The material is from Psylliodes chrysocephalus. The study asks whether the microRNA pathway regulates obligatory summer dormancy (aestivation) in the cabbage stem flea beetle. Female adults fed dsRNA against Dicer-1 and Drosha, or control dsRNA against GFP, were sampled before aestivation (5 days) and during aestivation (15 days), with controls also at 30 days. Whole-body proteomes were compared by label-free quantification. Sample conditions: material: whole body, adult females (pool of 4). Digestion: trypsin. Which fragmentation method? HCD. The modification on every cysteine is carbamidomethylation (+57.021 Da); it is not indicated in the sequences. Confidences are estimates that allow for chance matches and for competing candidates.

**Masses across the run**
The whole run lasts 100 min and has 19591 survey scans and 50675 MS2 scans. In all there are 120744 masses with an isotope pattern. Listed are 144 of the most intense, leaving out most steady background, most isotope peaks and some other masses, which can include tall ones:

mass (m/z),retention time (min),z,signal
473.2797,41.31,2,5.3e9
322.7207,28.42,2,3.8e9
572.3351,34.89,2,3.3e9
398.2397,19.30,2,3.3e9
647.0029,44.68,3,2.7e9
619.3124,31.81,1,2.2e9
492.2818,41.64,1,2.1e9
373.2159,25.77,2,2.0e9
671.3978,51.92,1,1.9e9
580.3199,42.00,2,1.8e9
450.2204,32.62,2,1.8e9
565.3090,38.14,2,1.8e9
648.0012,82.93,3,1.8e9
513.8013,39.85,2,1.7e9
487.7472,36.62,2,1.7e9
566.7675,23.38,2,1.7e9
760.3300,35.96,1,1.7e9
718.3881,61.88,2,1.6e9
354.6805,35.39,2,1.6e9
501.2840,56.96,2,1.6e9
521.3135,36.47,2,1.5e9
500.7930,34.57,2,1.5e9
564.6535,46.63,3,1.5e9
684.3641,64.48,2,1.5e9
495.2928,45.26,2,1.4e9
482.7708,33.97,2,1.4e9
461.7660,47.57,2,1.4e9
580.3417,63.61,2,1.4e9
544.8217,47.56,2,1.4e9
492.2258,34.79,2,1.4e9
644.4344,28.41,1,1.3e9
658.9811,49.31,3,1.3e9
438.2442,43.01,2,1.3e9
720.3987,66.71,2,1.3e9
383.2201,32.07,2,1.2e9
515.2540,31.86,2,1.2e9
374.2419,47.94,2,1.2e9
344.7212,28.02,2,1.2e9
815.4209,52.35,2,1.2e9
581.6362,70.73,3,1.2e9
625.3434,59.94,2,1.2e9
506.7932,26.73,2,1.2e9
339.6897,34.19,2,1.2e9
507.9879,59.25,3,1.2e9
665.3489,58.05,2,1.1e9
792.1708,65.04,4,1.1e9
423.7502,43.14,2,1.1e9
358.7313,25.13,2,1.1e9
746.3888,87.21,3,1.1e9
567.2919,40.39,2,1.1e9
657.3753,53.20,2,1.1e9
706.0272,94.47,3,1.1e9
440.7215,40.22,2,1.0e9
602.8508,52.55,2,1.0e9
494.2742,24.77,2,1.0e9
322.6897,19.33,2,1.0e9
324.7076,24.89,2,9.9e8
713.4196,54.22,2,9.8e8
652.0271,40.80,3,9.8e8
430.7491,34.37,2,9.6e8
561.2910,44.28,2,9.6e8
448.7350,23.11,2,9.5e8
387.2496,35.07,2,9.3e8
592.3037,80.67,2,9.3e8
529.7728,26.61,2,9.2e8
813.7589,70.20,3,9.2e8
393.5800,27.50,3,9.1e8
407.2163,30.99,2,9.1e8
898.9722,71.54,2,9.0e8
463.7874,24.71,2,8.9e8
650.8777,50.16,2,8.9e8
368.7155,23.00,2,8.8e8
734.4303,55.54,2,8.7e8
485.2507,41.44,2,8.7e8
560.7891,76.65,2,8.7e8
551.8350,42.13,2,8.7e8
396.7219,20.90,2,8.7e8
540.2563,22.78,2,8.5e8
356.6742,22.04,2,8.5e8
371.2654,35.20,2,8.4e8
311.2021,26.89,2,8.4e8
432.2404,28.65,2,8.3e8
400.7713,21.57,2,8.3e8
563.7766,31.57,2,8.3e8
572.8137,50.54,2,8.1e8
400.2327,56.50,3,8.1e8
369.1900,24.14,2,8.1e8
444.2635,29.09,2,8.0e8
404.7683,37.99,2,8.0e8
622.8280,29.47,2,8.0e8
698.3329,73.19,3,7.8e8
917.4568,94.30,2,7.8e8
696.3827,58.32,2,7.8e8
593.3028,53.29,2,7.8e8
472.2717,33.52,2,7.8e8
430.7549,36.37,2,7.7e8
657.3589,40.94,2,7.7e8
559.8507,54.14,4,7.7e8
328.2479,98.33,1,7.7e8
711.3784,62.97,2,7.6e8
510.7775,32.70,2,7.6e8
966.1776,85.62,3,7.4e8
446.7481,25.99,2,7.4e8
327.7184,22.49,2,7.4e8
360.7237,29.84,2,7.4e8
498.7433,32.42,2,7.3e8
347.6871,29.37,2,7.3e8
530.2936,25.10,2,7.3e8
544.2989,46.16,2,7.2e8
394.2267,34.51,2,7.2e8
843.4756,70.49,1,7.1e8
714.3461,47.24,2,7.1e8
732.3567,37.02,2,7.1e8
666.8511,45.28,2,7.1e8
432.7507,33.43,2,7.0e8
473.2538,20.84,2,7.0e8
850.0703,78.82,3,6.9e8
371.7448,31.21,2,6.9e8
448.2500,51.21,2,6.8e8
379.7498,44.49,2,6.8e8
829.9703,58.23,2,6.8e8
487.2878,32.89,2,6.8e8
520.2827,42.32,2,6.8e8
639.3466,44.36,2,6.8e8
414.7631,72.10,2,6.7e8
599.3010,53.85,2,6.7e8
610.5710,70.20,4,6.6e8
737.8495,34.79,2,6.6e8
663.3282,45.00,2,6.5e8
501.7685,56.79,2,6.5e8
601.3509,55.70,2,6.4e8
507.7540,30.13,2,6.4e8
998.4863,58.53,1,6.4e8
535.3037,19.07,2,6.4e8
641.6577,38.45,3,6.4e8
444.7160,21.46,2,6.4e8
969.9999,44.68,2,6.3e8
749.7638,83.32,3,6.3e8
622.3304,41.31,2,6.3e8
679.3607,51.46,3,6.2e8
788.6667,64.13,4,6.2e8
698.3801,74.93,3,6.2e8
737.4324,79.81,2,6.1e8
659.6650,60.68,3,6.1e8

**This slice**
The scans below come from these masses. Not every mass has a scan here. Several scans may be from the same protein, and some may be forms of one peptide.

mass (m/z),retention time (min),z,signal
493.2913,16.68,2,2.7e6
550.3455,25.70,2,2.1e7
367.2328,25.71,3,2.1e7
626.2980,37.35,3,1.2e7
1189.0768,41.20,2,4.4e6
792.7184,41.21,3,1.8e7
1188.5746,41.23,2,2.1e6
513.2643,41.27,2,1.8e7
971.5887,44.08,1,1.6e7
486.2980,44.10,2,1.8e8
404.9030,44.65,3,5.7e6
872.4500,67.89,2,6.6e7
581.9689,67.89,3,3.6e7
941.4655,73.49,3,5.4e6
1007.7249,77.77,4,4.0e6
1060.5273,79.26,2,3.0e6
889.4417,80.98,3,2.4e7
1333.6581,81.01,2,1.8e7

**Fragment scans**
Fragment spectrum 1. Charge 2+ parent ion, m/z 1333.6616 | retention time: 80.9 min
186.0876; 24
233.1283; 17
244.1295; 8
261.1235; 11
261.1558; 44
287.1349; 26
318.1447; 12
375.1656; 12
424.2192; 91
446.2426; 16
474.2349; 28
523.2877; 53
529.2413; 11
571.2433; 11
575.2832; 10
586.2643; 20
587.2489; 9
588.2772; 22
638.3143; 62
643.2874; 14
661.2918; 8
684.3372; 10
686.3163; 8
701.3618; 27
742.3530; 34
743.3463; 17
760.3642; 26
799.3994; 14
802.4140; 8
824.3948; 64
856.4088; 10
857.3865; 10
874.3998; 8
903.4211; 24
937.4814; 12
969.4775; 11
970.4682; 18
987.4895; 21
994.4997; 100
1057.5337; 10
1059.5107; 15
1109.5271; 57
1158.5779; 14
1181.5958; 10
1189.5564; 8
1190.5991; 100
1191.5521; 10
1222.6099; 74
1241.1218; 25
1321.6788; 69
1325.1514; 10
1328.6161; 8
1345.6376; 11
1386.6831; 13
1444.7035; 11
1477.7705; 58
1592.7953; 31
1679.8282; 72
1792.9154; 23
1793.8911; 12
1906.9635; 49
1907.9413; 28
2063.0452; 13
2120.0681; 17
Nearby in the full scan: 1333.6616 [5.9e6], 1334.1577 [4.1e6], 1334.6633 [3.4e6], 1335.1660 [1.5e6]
Peak assignments: y2 +NK (261.1558), y3 +Y (424.2192), y4 +V (523.2877), y5 +D (638.3143), y6 +W (824.3948), y7 +L (937.4814), y8 +G (994.4997), y9 +D (1109.5271), y10 +L (1222.6099), y11 +V (1321.6788), y13 +GV (1477.7705), y14 +D (1592.7953), y15 +S (1679.8282), y16 +L (1792.9154), y17 +N (1906.9635), y19 +GV (2063.0452), y20 +G (2120.0681), y22^2 +PY (1190.5991), y23^2 +T (1241.1218), b2 +GQ (186.0876), b3 +T (287.1349), b7 (661.2918), b8 +V (760.3642), b9 +N (874.3998), b10 +L (987.4895), b12 +SD (1189.5564), b14 +GV (1345.6376), b15 +V (1444.7035), y2-17 (244.1295), y22-18^2 (1181.5958), b5-18 (529.2413), b6-18 (586.2643), b6-17 (587.2489), b7-18 (643.2874), b8-18 (742.3530), b9-17 (857.3865), b10-18 (969.4775), b10-17 (970.4682), b14-17 (1328.6161), parent-17^2 (1325.1514), PY-28 internal (233.1283), PY internal (261.1235), PYG internal (318.1447), PYGG internal (375.1656), PYGGV internal (474.2349), PYGGVN internal (588.2772)
Best hit: GQTPYGGVNLSDGVVLDGLWDVYNK (prob. 99%)
Source protein: acetyl-CoA C-acetyltransferase (PSYICH_LOCUS9328, A0A9P0CYT3)

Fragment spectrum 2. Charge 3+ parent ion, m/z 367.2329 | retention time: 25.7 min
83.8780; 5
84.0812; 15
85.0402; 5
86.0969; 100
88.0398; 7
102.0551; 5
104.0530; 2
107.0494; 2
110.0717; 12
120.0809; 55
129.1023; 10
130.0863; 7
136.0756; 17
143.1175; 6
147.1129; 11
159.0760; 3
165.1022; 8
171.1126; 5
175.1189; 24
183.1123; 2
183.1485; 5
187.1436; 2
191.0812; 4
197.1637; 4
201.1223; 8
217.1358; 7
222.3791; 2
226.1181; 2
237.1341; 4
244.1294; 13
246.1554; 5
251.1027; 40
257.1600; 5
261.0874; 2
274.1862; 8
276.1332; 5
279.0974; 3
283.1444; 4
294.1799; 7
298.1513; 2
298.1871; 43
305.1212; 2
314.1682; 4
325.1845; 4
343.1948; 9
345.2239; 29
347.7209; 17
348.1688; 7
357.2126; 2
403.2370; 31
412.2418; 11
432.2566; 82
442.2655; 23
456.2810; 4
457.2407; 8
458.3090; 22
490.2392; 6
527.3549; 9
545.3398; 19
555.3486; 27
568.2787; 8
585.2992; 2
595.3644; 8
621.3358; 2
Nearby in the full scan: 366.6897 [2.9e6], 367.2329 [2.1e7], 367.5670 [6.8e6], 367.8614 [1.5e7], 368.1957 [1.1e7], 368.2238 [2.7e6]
Peak assignments: y1 +R (175.1189), y2 +V (274.1862), y3 +A (345.2239), y4 +S (432.2566), y5 +I (545.3398), b2 +KD (244.1294), b3 +V (343.1948), b4 +V (442.2655), b5 +I (555.3486), y2-17 (257.1600), b2-18 (226.1181), b3-18 (325.1845), a5 (527.3549), AV-28 internal (143.1175), SA internal (159.0760), AV internal (171.1126), IS-18 internal (183.1123), IS internal (201.1223), DVV internal (314.1682), imm(K-17) (84.0812), imm(L/I) (86.0969), imm(D) (88.0398)
Best hit: KDVVIISAVR (prob. 99%)
Source protein: acetyl-CoA C-acetyltransferase (PSYICH_LOCUS9328, A0A9P0CYT3)

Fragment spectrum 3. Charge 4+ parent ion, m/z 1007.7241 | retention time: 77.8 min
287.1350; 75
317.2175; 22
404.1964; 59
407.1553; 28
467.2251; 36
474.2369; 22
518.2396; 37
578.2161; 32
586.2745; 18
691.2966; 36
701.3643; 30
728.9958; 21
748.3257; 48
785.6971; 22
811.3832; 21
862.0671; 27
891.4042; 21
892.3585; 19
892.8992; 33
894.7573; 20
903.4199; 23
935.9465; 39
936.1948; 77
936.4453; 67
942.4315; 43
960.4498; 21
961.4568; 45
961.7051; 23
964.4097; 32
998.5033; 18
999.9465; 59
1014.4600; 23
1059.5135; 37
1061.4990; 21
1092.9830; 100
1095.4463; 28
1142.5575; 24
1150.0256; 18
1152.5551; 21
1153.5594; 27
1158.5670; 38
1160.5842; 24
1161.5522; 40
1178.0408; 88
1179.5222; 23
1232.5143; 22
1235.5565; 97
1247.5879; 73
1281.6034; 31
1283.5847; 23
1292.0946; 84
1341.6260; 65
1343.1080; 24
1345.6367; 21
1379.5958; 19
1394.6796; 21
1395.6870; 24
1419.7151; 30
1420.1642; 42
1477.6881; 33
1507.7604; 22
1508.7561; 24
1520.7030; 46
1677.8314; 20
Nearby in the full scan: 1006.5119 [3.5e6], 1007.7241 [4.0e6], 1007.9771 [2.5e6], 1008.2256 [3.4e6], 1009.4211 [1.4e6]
Peak assignments: y9 (964.4097), y10 +M (1095.4463), y11 +H (1232.5143), y12 +F (1379.5958), y15^2 +YNK (892.8992), y16^2 +V (942.4315), y17^2 +D (999.9465), y18^2 +W (1092.9830), y18^3 (728.9958), y20^2 +GL (1178.0408), y20^3 (785.6971), y21^2 +D (1235.5565), y22^2 +L (1292.0946), y23^2 +V (1341.6260), y23^3 (894.7573), y27^2 (1520.7030), y34^3 (1247.5879), y34^4 (935.9465), b3 +GQT (287.1350), b14 (1345.6367), y22-17^2 (1283.5847), PYGGV internal (474.2369), y34^4 M+1 (936.1948), y34^4 M+2 (936.4453)
Best hit: GQTPYGGVNLSDGVVLDGLWDVYNKFHMGNCAENTAK as its M+1 isotope (prob. 90%)
Source protein: acetyl-CoA C-acetyltransferase (PSYICH_LOCUS9328, A0A9P0CYT3)

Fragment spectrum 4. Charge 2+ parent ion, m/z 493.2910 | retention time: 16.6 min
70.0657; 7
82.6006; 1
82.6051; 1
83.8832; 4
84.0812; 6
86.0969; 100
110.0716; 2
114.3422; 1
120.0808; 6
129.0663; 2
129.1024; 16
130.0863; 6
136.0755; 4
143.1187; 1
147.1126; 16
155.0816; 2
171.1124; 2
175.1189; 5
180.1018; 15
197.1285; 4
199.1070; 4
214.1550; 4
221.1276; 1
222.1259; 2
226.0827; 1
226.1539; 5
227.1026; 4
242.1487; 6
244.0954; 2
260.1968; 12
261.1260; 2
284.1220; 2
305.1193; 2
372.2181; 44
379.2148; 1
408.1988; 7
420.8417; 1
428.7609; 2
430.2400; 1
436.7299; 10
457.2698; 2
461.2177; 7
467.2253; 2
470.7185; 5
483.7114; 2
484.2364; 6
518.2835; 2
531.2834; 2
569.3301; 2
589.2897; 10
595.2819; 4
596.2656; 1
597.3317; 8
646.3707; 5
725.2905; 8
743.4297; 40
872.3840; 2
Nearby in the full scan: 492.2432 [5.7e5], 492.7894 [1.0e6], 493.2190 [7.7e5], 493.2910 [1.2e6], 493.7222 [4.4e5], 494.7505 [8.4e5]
Peak assignments: y1 +K (147.1126), y2 +I (260.1968), y4 +EE (518.2835), y5 +K (646.3707), y6 +P (743.4297), y6^2 (372.2181), y7^2 +I (428.7609), y8^2 +G (457.2698), b2 +AG (129.0663), b3 +I (242.1487), y1-18 (129.1024), y1-17 (130.0863), a3 (214.1550), GI-28 internal (143.1187), GI internal (171.1124), PK internal (226.1539), PKEE internal (484.2364), imm(P) (70.0657), imm(K-17) (84.0812), imm(L/I) (86.0969)
Best hit: AGIPKEEIK as its M+1 isotope (prob. 99%)
Source protein: acetyl-CoA C-acetyltransferase (PSYICH_LOCUS9328, A0A9P0CYT3)

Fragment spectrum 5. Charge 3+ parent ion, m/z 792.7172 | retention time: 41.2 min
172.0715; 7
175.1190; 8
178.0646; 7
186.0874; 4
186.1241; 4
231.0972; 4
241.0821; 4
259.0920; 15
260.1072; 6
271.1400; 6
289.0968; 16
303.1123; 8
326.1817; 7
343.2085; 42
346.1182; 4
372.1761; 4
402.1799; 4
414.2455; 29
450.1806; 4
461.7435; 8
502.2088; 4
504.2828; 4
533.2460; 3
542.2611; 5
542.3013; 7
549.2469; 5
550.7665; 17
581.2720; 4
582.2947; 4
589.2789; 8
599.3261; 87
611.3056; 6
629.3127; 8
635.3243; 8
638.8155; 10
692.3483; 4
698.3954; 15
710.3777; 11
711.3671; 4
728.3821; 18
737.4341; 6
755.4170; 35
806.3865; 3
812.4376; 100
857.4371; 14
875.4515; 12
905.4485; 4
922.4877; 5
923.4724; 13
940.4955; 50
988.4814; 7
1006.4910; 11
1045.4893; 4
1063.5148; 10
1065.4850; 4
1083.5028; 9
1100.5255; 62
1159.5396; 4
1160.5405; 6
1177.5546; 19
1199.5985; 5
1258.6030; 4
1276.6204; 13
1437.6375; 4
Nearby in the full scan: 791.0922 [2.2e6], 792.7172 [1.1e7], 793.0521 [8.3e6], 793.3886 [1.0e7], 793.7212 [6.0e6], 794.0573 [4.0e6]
Peak assignments: y1 +R (175.1190), y3 +PA (343.2085), y4 +A (414.2455), y5 +Q (542.3013), y6 +G (599.3261), y7 +V (698.3954), y8 +G (755.4170), y9 +G (812.4376), y10 +Q (940.4955), y11 +C (1100.5255), y11^2 (550.7665), y12 +V (1199.5985), b2 +EE (259.0920), b3 +I (372.1761), b5 +KE (629.3127), b6 +V (728.3821), b7 +F (875.4515), b8 +M (1006.4910), b9 +G (1063.5148), b10 +N (1177.5546), b10^2 (589.2789), b11 +V (1276.6204), b11^2 (638.8155), y3-17 (326.1817), y6-17 (582.2947), y10-17 (923.4724), y11-17 (1083.5028), b2-18 (241.0821), b5-18 (611.3056), b6-18 (710.3777), b7-18 (857.4371), b8-18 (988.4814), b10-18 (1159.5396), b11-18 (1258.6030), a2 (231.0972), GN internal (172.0715), QG internal (186.0874), VC internal (260.1072), GNV internal (271.1400), CQ internal (289.0968), MGN internal (303.1123), CQG internal (346.1182), MGNV internal (402.1799), FMGN internal (450.1806), NVCQ internal (502.2088), KEVF internal (504.2828)
Best hit: EEIKEVFMGNVCQGGVGQAPAR (prob. 99%)
Source protein: acetyl-CoA C-acetyltransferase (PSYICH_LOCUS9328, A0A9P0CYT3)

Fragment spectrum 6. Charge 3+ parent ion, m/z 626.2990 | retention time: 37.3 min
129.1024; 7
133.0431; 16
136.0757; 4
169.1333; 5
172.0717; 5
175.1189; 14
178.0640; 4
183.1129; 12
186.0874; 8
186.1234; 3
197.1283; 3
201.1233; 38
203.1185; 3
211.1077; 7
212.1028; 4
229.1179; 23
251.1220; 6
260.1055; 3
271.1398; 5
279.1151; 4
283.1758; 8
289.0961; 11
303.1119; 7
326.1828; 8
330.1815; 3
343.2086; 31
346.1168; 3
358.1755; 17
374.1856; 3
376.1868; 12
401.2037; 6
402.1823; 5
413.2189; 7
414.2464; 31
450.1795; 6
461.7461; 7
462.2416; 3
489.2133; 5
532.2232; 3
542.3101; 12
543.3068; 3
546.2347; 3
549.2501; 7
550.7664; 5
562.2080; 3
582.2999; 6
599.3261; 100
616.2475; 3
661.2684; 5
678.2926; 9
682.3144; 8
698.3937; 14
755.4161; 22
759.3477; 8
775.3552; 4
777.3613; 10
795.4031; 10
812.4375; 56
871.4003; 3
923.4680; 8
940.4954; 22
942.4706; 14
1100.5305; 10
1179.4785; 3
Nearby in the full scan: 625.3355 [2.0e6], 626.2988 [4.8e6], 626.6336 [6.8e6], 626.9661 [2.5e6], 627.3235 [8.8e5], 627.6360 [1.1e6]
Compared with scan 5, this peptide measures about 499.25 Da lighter. Shared peaks include scan 5's y5, y6, y7, y8, y9, y10, y11 and y11^2. Shifted by that mass: that scan's b7 to 376.1868 (b3 here), b10 to 678.2926 (b6 here), b11 to 777.3613 (b7 here).
Peak assignments: y1 +R (175.1189), y3 +PA (343.2086), y4 +A (414.2464), y5 +Q (542.3101), y6 +G (599.3261), y7 +V (698.3937), y8 +G (755.4161), y9 +G (812.4375), y10 +Q (940.4954), y11 +C (1100.5305), y11^2 (550.7664), b2 +EV (229.1179), b3 +F (376.1868), b6 +MGN (678.2926), b7 +V (777.3613), y3-17 (326.1828), y6-17 (582.2999), y9-17 (795.4031), y10-17 (923.4680), y10-17^2 (462.2416), b2-18 (211.1077), b3-18 (358.1755), b4-18 (489.2133), b5-18 (546.2347), b6-17 (661.2684), b7-18 (759.3477), a2 (201.1233), GN internal (172.0717), QG internal (186.0874), FM-28 internal (251.1220), VC internal (260.1055), GNV internal (271.1398), FM internal (279.1151), CQ internal (289.0961), MGN internal (303.1119), CQG internal (346.1168), MGNV internal (402.1823), FMGN internal (450.1795), imm(C(cam)) (133.0431)
Best hit: EVFMGNVCQGGVGQAPAR (prob. 99%)
Source protein: acetyl-CoA C-acetyltransferase (PSYICH_LOCUS9328, A0A9P0CYT3)

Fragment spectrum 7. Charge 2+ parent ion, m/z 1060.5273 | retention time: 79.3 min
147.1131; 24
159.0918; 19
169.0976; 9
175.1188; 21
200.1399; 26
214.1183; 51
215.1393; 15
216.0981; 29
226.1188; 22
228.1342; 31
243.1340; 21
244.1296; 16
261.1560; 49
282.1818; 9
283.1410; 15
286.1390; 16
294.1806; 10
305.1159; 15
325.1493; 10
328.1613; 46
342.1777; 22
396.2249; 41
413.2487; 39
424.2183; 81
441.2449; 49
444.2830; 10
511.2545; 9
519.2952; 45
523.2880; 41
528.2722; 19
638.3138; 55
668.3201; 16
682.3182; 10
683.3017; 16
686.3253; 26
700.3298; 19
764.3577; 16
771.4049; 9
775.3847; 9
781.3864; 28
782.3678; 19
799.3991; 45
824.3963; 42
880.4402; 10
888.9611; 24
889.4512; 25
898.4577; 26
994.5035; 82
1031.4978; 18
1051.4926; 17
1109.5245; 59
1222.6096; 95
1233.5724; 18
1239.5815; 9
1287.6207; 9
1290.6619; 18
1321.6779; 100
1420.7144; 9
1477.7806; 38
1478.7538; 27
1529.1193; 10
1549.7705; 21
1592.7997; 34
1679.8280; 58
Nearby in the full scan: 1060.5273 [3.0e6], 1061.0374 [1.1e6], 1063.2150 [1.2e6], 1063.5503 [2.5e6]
Compared with scan 1, this peptide measures about 546.27 Da lighter. Recurring here: scan 1's y6, y8, y9, y10, y11, y13, y14 and y15.
Peak assignments: y1 +K (147.1131), y2 +N (261.1560), y3 +Y (424.2183), y4 +V (523.2880), y5 +D (638.3138), y6 +W (824.3963), y8 +GL (994.5035), y9 +D (1109.5245), y10 +L (1222.6096), y11 +V (1321.6779), y13 +GV (1477.7806), y14 +D (1592.7997), y15 +S (1679.8280), b3 +GGV (214.1183), b4 +N (328.1613), b5 +L (441.2449), b6 +S (528.2722), b8 +DG (700.3298), b9 +V (799.3991), b10 +V (898.4577), y2-17 (244.1296), b6-17 (511.2545), b8-18 (682.3182), b8-17 (683.3017), b9-18 (781.3864), b9-17 (782.3678), a5 (413.2487), a9 (771.4049), NL-28 internal (200.1399), NL internal (228.1342), LDG internal (286.1390), imm(W) (159.0918)
Best hit: GGVNLSDGVVLDGLWDVYNK (prob. 90%)
Source protein: acetyl-CoA C-acetyltransferase (PSYICH_LOCUS9328, A0A9P0CYT3)

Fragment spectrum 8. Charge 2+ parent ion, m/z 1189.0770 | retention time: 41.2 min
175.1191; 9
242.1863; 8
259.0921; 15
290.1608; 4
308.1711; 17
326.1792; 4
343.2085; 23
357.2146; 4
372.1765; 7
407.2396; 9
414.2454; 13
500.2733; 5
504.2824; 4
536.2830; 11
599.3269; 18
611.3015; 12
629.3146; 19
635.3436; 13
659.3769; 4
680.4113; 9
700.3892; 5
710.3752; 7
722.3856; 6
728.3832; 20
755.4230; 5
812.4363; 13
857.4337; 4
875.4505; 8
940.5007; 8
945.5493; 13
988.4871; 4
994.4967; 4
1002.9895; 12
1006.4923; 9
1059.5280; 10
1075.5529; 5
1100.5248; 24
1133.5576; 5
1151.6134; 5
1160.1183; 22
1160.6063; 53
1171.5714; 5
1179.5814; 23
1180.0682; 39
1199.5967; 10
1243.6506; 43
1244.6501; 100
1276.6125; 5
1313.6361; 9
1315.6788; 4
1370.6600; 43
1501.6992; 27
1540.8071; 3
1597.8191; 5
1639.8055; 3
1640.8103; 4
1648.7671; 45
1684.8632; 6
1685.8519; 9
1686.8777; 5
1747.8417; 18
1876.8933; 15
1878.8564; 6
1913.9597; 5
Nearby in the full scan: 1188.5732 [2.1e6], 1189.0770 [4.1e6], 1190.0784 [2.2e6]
Peak assignments: y1 +R (175.1191), y3 +PA (343.2085), y4 +A (414.2454), y6 +GQ (599.3269), y8 +GV (755.4230), y9 +G (812.4363), y10 +Q (940.5007), y11 +C (1100.5248), y12 +V (1199.5967), y13 +N (1313.6361), y14 +G (1370.6600), y15 +M (1501.6992), y16 +F (1648.7671), y17 +V (1747.8417), y18 +E (1876.8933), y19^2 +K (1002.9895), y20^2 +I (1059.5280), b2 +EE (259.0921), b3 +I (372.1765), b4 +K (500.2733), b5 +E (629.3146), b6 +V (728.3832), b7 +F (875.4505), b8 +M (1006.4923), b11 +GNV (1276.6125), y3-17 (326.1792), b5-18 (611.3015), b6-18 (710.3752), b7-18 (857.4337), b8-18 (988.4871), a6 (700.3892), parent-17^2 (1180.0682), IK internal (242.1863), KEV internal (357.2146), KEVF internal (504.2824)
Best hit: EEIKEVFMGNVCQGGVGQAPAR as its M+1 isotope (prob. 99%)
Source protein: acetyl-CoA C-acetyltransferase (PSYICH_LOCUS9328, A0A9P0CYT3)

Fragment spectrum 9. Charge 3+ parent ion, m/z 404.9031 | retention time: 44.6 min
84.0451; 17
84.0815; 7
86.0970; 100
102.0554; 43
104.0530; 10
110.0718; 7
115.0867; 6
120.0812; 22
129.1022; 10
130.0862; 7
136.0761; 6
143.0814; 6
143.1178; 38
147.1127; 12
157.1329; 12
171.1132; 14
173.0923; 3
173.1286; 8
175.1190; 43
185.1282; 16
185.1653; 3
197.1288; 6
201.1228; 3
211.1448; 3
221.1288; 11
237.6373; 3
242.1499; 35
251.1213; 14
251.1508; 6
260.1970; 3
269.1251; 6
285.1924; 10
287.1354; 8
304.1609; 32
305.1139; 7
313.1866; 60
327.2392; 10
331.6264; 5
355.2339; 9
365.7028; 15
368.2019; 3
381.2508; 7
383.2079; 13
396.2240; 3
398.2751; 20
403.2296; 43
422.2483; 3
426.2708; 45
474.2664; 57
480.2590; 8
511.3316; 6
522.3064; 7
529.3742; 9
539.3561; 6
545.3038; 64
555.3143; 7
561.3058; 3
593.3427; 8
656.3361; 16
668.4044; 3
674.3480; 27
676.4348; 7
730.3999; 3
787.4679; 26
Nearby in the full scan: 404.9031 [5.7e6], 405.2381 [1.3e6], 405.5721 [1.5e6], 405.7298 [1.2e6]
Peak assignments: y1 +R (175.1190), y2 +E (304.1609), y3 +V (403.2296), y4 +A (474.2664), y4^2 (237.6373), y5 +A (545.3038), y6 +E (674.3480), b2 +LG (171.1132), b3 +A (242.1499), b4 +I (355.2339), b5 +A (426.2708), b6 +I (539.3561), b7 +E (668.4044), y2-17 (287.1354), y6-18 (656.3361), a2 (143.1178), a4 (327.2392), a5 (398.2751), AA-28 internal (115.0867), AA internal (143.0814), AI-28 internal (157.1329), AI internal (185.1282), GAIA internal (313.1866), imm(E-18) (84.0451), imm(L/I) (86.0970), imm(E) (102.0554)
Best hit: LGAIAIEAAVER (prob. 99%)
Source protein: acetyl-CoA C-acetyltransferase (PSYICH_LOCUS9328, A0A9P0CYT3)

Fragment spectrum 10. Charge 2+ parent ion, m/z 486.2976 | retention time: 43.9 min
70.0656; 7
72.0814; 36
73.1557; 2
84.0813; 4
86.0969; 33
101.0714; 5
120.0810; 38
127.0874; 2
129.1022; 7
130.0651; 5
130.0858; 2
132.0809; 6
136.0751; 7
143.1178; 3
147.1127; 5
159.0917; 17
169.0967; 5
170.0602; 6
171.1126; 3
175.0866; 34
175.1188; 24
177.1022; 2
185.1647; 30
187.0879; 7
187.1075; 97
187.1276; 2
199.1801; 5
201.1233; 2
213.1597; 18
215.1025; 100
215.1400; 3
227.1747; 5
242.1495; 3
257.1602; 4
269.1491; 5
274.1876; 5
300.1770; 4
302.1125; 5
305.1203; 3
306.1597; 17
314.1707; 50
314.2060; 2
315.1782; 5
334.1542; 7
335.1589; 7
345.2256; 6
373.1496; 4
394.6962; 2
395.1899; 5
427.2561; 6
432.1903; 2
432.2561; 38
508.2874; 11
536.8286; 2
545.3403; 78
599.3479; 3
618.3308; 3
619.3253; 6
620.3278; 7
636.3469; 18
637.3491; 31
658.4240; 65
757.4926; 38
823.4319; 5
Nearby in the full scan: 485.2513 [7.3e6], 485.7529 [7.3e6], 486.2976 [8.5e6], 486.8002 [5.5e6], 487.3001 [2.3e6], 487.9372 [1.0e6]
Relative to scan 2, this peptide measures about 128.10 Da lighter. Shared peaks include scan 2's y1, y2, y3, y4 and y5. Shifted by that mass: that scan's b3 to 215.1025 (b2 here), b4 to 314.1707 (b3 here), b5 to 427.2561 (b4 here).
Peak assignments: y1 +R (175.1188), y2 +V (274.1876), y3 +A (345.2256), y4 +S (432.2561), y5 +I (545.3403), y6 +I (658.4240), y7 +V (757.4926), b2 +DV (215.1025), b3 +V (314.1707), b4 +I (427.2561), y2-17 (257.1602), a2 (187.1075), AV-28 internal (143.1178), AV internal (171.1126), VI-28 internal (185.1647), II-28 internal (199.1801), IS internal (201.1233), VI internal (213.1597), II internal (227.1747), IIS internal (314.2060), imm(V) (72.0814), imm(L/I) (86.0969)
Best hit: DVVIISAVR (prob. 99%)
Source protein: acetyl-CoA C-acetyltransferase (PSYICH_LOCUS9328, A0A9P0CYT3)

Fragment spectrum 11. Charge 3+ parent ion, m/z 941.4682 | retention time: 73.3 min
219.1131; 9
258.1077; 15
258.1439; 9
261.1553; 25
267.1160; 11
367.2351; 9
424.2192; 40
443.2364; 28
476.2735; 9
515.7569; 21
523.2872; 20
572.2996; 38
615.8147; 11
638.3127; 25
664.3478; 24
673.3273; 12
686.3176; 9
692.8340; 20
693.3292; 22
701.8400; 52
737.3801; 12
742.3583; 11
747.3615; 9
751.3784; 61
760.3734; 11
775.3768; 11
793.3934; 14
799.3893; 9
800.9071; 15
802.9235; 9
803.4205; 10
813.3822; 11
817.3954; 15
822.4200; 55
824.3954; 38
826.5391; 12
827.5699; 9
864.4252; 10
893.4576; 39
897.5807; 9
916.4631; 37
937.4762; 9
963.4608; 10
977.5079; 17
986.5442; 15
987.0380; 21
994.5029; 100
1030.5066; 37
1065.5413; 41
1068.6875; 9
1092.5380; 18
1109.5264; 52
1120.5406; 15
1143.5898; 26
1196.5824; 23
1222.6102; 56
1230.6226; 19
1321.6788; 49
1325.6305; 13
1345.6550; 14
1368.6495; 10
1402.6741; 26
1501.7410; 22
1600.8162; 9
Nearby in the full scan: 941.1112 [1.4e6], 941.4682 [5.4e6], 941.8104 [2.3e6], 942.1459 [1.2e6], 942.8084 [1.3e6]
Relative to scan 1, the neutral mass is about 156.07 Da heavier. Shared peaks include scan 1's y4, y5, y6, y7, y8, y9, y10 and y11. Moved by the same mass: scan 1's b12 to 1345.6550 (b13 here), b14 to 1501.7410 (b15 here).
Peak assignments: y2 +NK (261.1553), y3 +Y (424.2192), y4 +V (523.2872), y5 +D (638.3127), y6 +W (824.3954), y7 +L (937.4762), y8 +G (994.5029), y9 +D (1109.5264), y10 +L (1222.6102), y11 +V (1321.6788), b4 (443.2364), b7 +PYG (760.3734), b8 +G (817.3954), b9 +V (916.4631), b10 +N (1030.5066), b10^2 (515.7569), b11 +L (1143.5898), b11^2 (572.2996), b12 +S (1230.6226), b12^2 (615.8147), b13 +D (1345.6550), b13^2 (673.3273), b14 +G (1402.6741), b14^2 (701.8400), b15 +V (1501.7410), b15^2 (751.3784), b16 +V (1600.8162), b16^2 (800.9071), b7-18 (742.3583), b8-18 (799.3893), b14-18^2 (692.8340), b14-17^2 (693.3292)
Best hit: RGQTPYGGVNLSDGVVLDGLWDVYNK (prob. 90%)
Source protein: acetyl-CoA C-acetyltransferase (PSYICH_LOCUS9328, A0A9P0CYT3)

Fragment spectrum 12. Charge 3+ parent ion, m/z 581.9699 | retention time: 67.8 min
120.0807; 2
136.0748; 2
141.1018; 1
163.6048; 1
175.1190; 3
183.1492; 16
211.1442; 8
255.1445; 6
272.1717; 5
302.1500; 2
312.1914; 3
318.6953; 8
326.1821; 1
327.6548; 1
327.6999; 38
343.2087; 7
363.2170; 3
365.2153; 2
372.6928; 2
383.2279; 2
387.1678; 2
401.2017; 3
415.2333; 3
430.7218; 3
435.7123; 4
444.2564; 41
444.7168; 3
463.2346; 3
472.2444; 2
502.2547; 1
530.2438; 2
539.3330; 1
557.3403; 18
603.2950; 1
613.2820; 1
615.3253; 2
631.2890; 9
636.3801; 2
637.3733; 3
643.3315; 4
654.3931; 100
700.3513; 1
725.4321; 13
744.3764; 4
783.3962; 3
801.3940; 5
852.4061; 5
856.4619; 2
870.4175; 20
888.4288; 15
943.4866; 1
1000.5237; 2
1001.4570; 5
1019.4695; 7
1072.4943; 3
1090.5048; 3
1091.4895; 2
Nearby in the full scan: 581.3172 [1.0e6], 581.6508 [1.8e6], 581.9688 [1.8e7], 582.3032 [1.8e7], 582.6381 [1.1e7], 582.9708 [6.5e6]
Peak assignments: y1 +R (175.1190), y2 +P (272.1717), y3 +A (343.2087), y4 +T (444.2564), y5 +L (557.3403), y6 +P (654.3931), y6^2 (327.6999), y7 +A (725.4321), y7^2 (363.2170), y10 +GSM (1000.5237), b4 (387.1678), b6 +PF (631.2890), b7 +L (744.3764), b8 +G (801.3940), b9 +S (888.4288), b10 +M (1019.4695), b11 +A (1090.5048), y2-17 (255.1445), y3-17 (326.1821), y5-18 (539.3330), y6-18 (636.3801), y6-18^2 (318.6953), b6-18 (613.2820), b9-18 (870.4175), b10-18 (1001.4570), b11-18 (1072.4943), a3 (302.1500), a6 (603.2950), PL-28 internal (183.1492), PL internal (211.1442), PLT internal (312.1914), APLT internal (383.2279), GPFL internal (415.2333), PMGPF internal (530.2438), PMGPFL internal (643.3315), imm(F) (120.0807)
Best hit: TPMGPFLGSMAPLTAPR (prob. 98%)
Source protein: acetyl-CoA C-acetyltransferase (PSYICH_LOCUS9328, A0A9P0CYT3)

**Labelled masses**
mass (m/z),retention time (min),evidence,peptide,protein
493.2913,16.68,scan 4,AGIPKEEIK as its M+1 isotope,acetyl-CoA C-acetyltransferase (A0A9P0CYT3)
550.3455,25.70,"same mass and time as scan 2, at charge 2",KDVVIISAVR,acetyl-CoA C-acetyltransferase (A0A9P0CYT3)
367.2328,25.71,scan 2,KDVVIISAVR,acetyl-CoA C-acetyltransferase (A0A9P0CYT3)
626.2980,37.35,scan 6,EVFMGNVCQGGVGQAPAR,acetyl-CoA C-acetyltransferase (A0A9P0CYT3)
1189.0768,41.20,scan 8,EEIKEVFMGNVCQGGVGQAPAR as its M+1 isotope,acetyl-CoA C-acetyltransferase (A0A9P0CYT3)
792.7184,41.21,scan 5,EEIKEVFMGNVCQGGVGQAPAR,acetyl-CoA C-acetyltransferase (A0A9P0CYT3)
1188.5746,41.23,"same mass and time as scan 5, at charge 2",EEIKEVFMGNVCQGGVGQAPAR,acetyl-CoA C-acetyltransferase (A0A9P0CYT3)
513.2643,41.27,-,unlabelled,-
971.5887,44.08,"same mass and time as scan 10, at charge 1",DVVIISAVR,acetyl-CoA C-acetyltransferase (A0A9P0CYT3)
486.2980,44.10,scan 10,DVVIISAVR,acetyl-CoA C-acetyltransferase (A0A9P0CYT3)
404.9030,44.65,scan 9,LGAIAIEAAVER,acetyl-CoA C-acetyltransferase (A0A9P0CYT3)
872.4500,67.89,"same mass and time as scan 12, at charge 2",TPMGPFLGSMAPLTAPR,acetyl-CoA C-acetyltransferase (A0A9P0CYT3)
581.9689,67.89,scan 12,TPMGPFLGSMAPLTAPR,acetyl-CoA C-acetyltransferase (A0A9P0CYT3)
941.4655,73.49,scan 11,RGQTPYGGVNLSDGVVLDGLWDVYNK,acetyl-CoA C-acetyltransferase (A0A9P0CYT3)
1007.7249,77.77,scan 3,GQTPYGGVNLSDGVVLDGLWDVYNKFHMGNCAENTAK as its M+1 isotope,acetyl-CoA C-acetyltransferase (A0A9P0CYT3)
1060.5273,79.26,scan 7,GGVNLSDGVVLDGLWDVYNK,acetyl-CoA C-acetyltransferase (A0A9P0CYT3)
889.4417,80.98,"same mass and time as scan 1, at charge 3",GQTPYGGVNLSDGVVLDGLWDVYNK,acetyl-CoA C-acetyltransferase (A0A9P0CYT3)
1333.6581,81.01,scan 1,GQTPYGGVNLSDGVVLDGLWDVYNK,acetyl-CoA C-acetyltransferase (A0A9P0CYT3)

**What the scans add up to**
- Scans 1, 2, 3, 4, 5, 6, 7, 8, 9, 10, 11 and 12: 11 peptides of acetyl-CoA C-acetyltransferase (PSYICH_LOCUS9328, A0A9P0CYT3). These scans cover residues 22-87 and 147-184 of its 410 residues.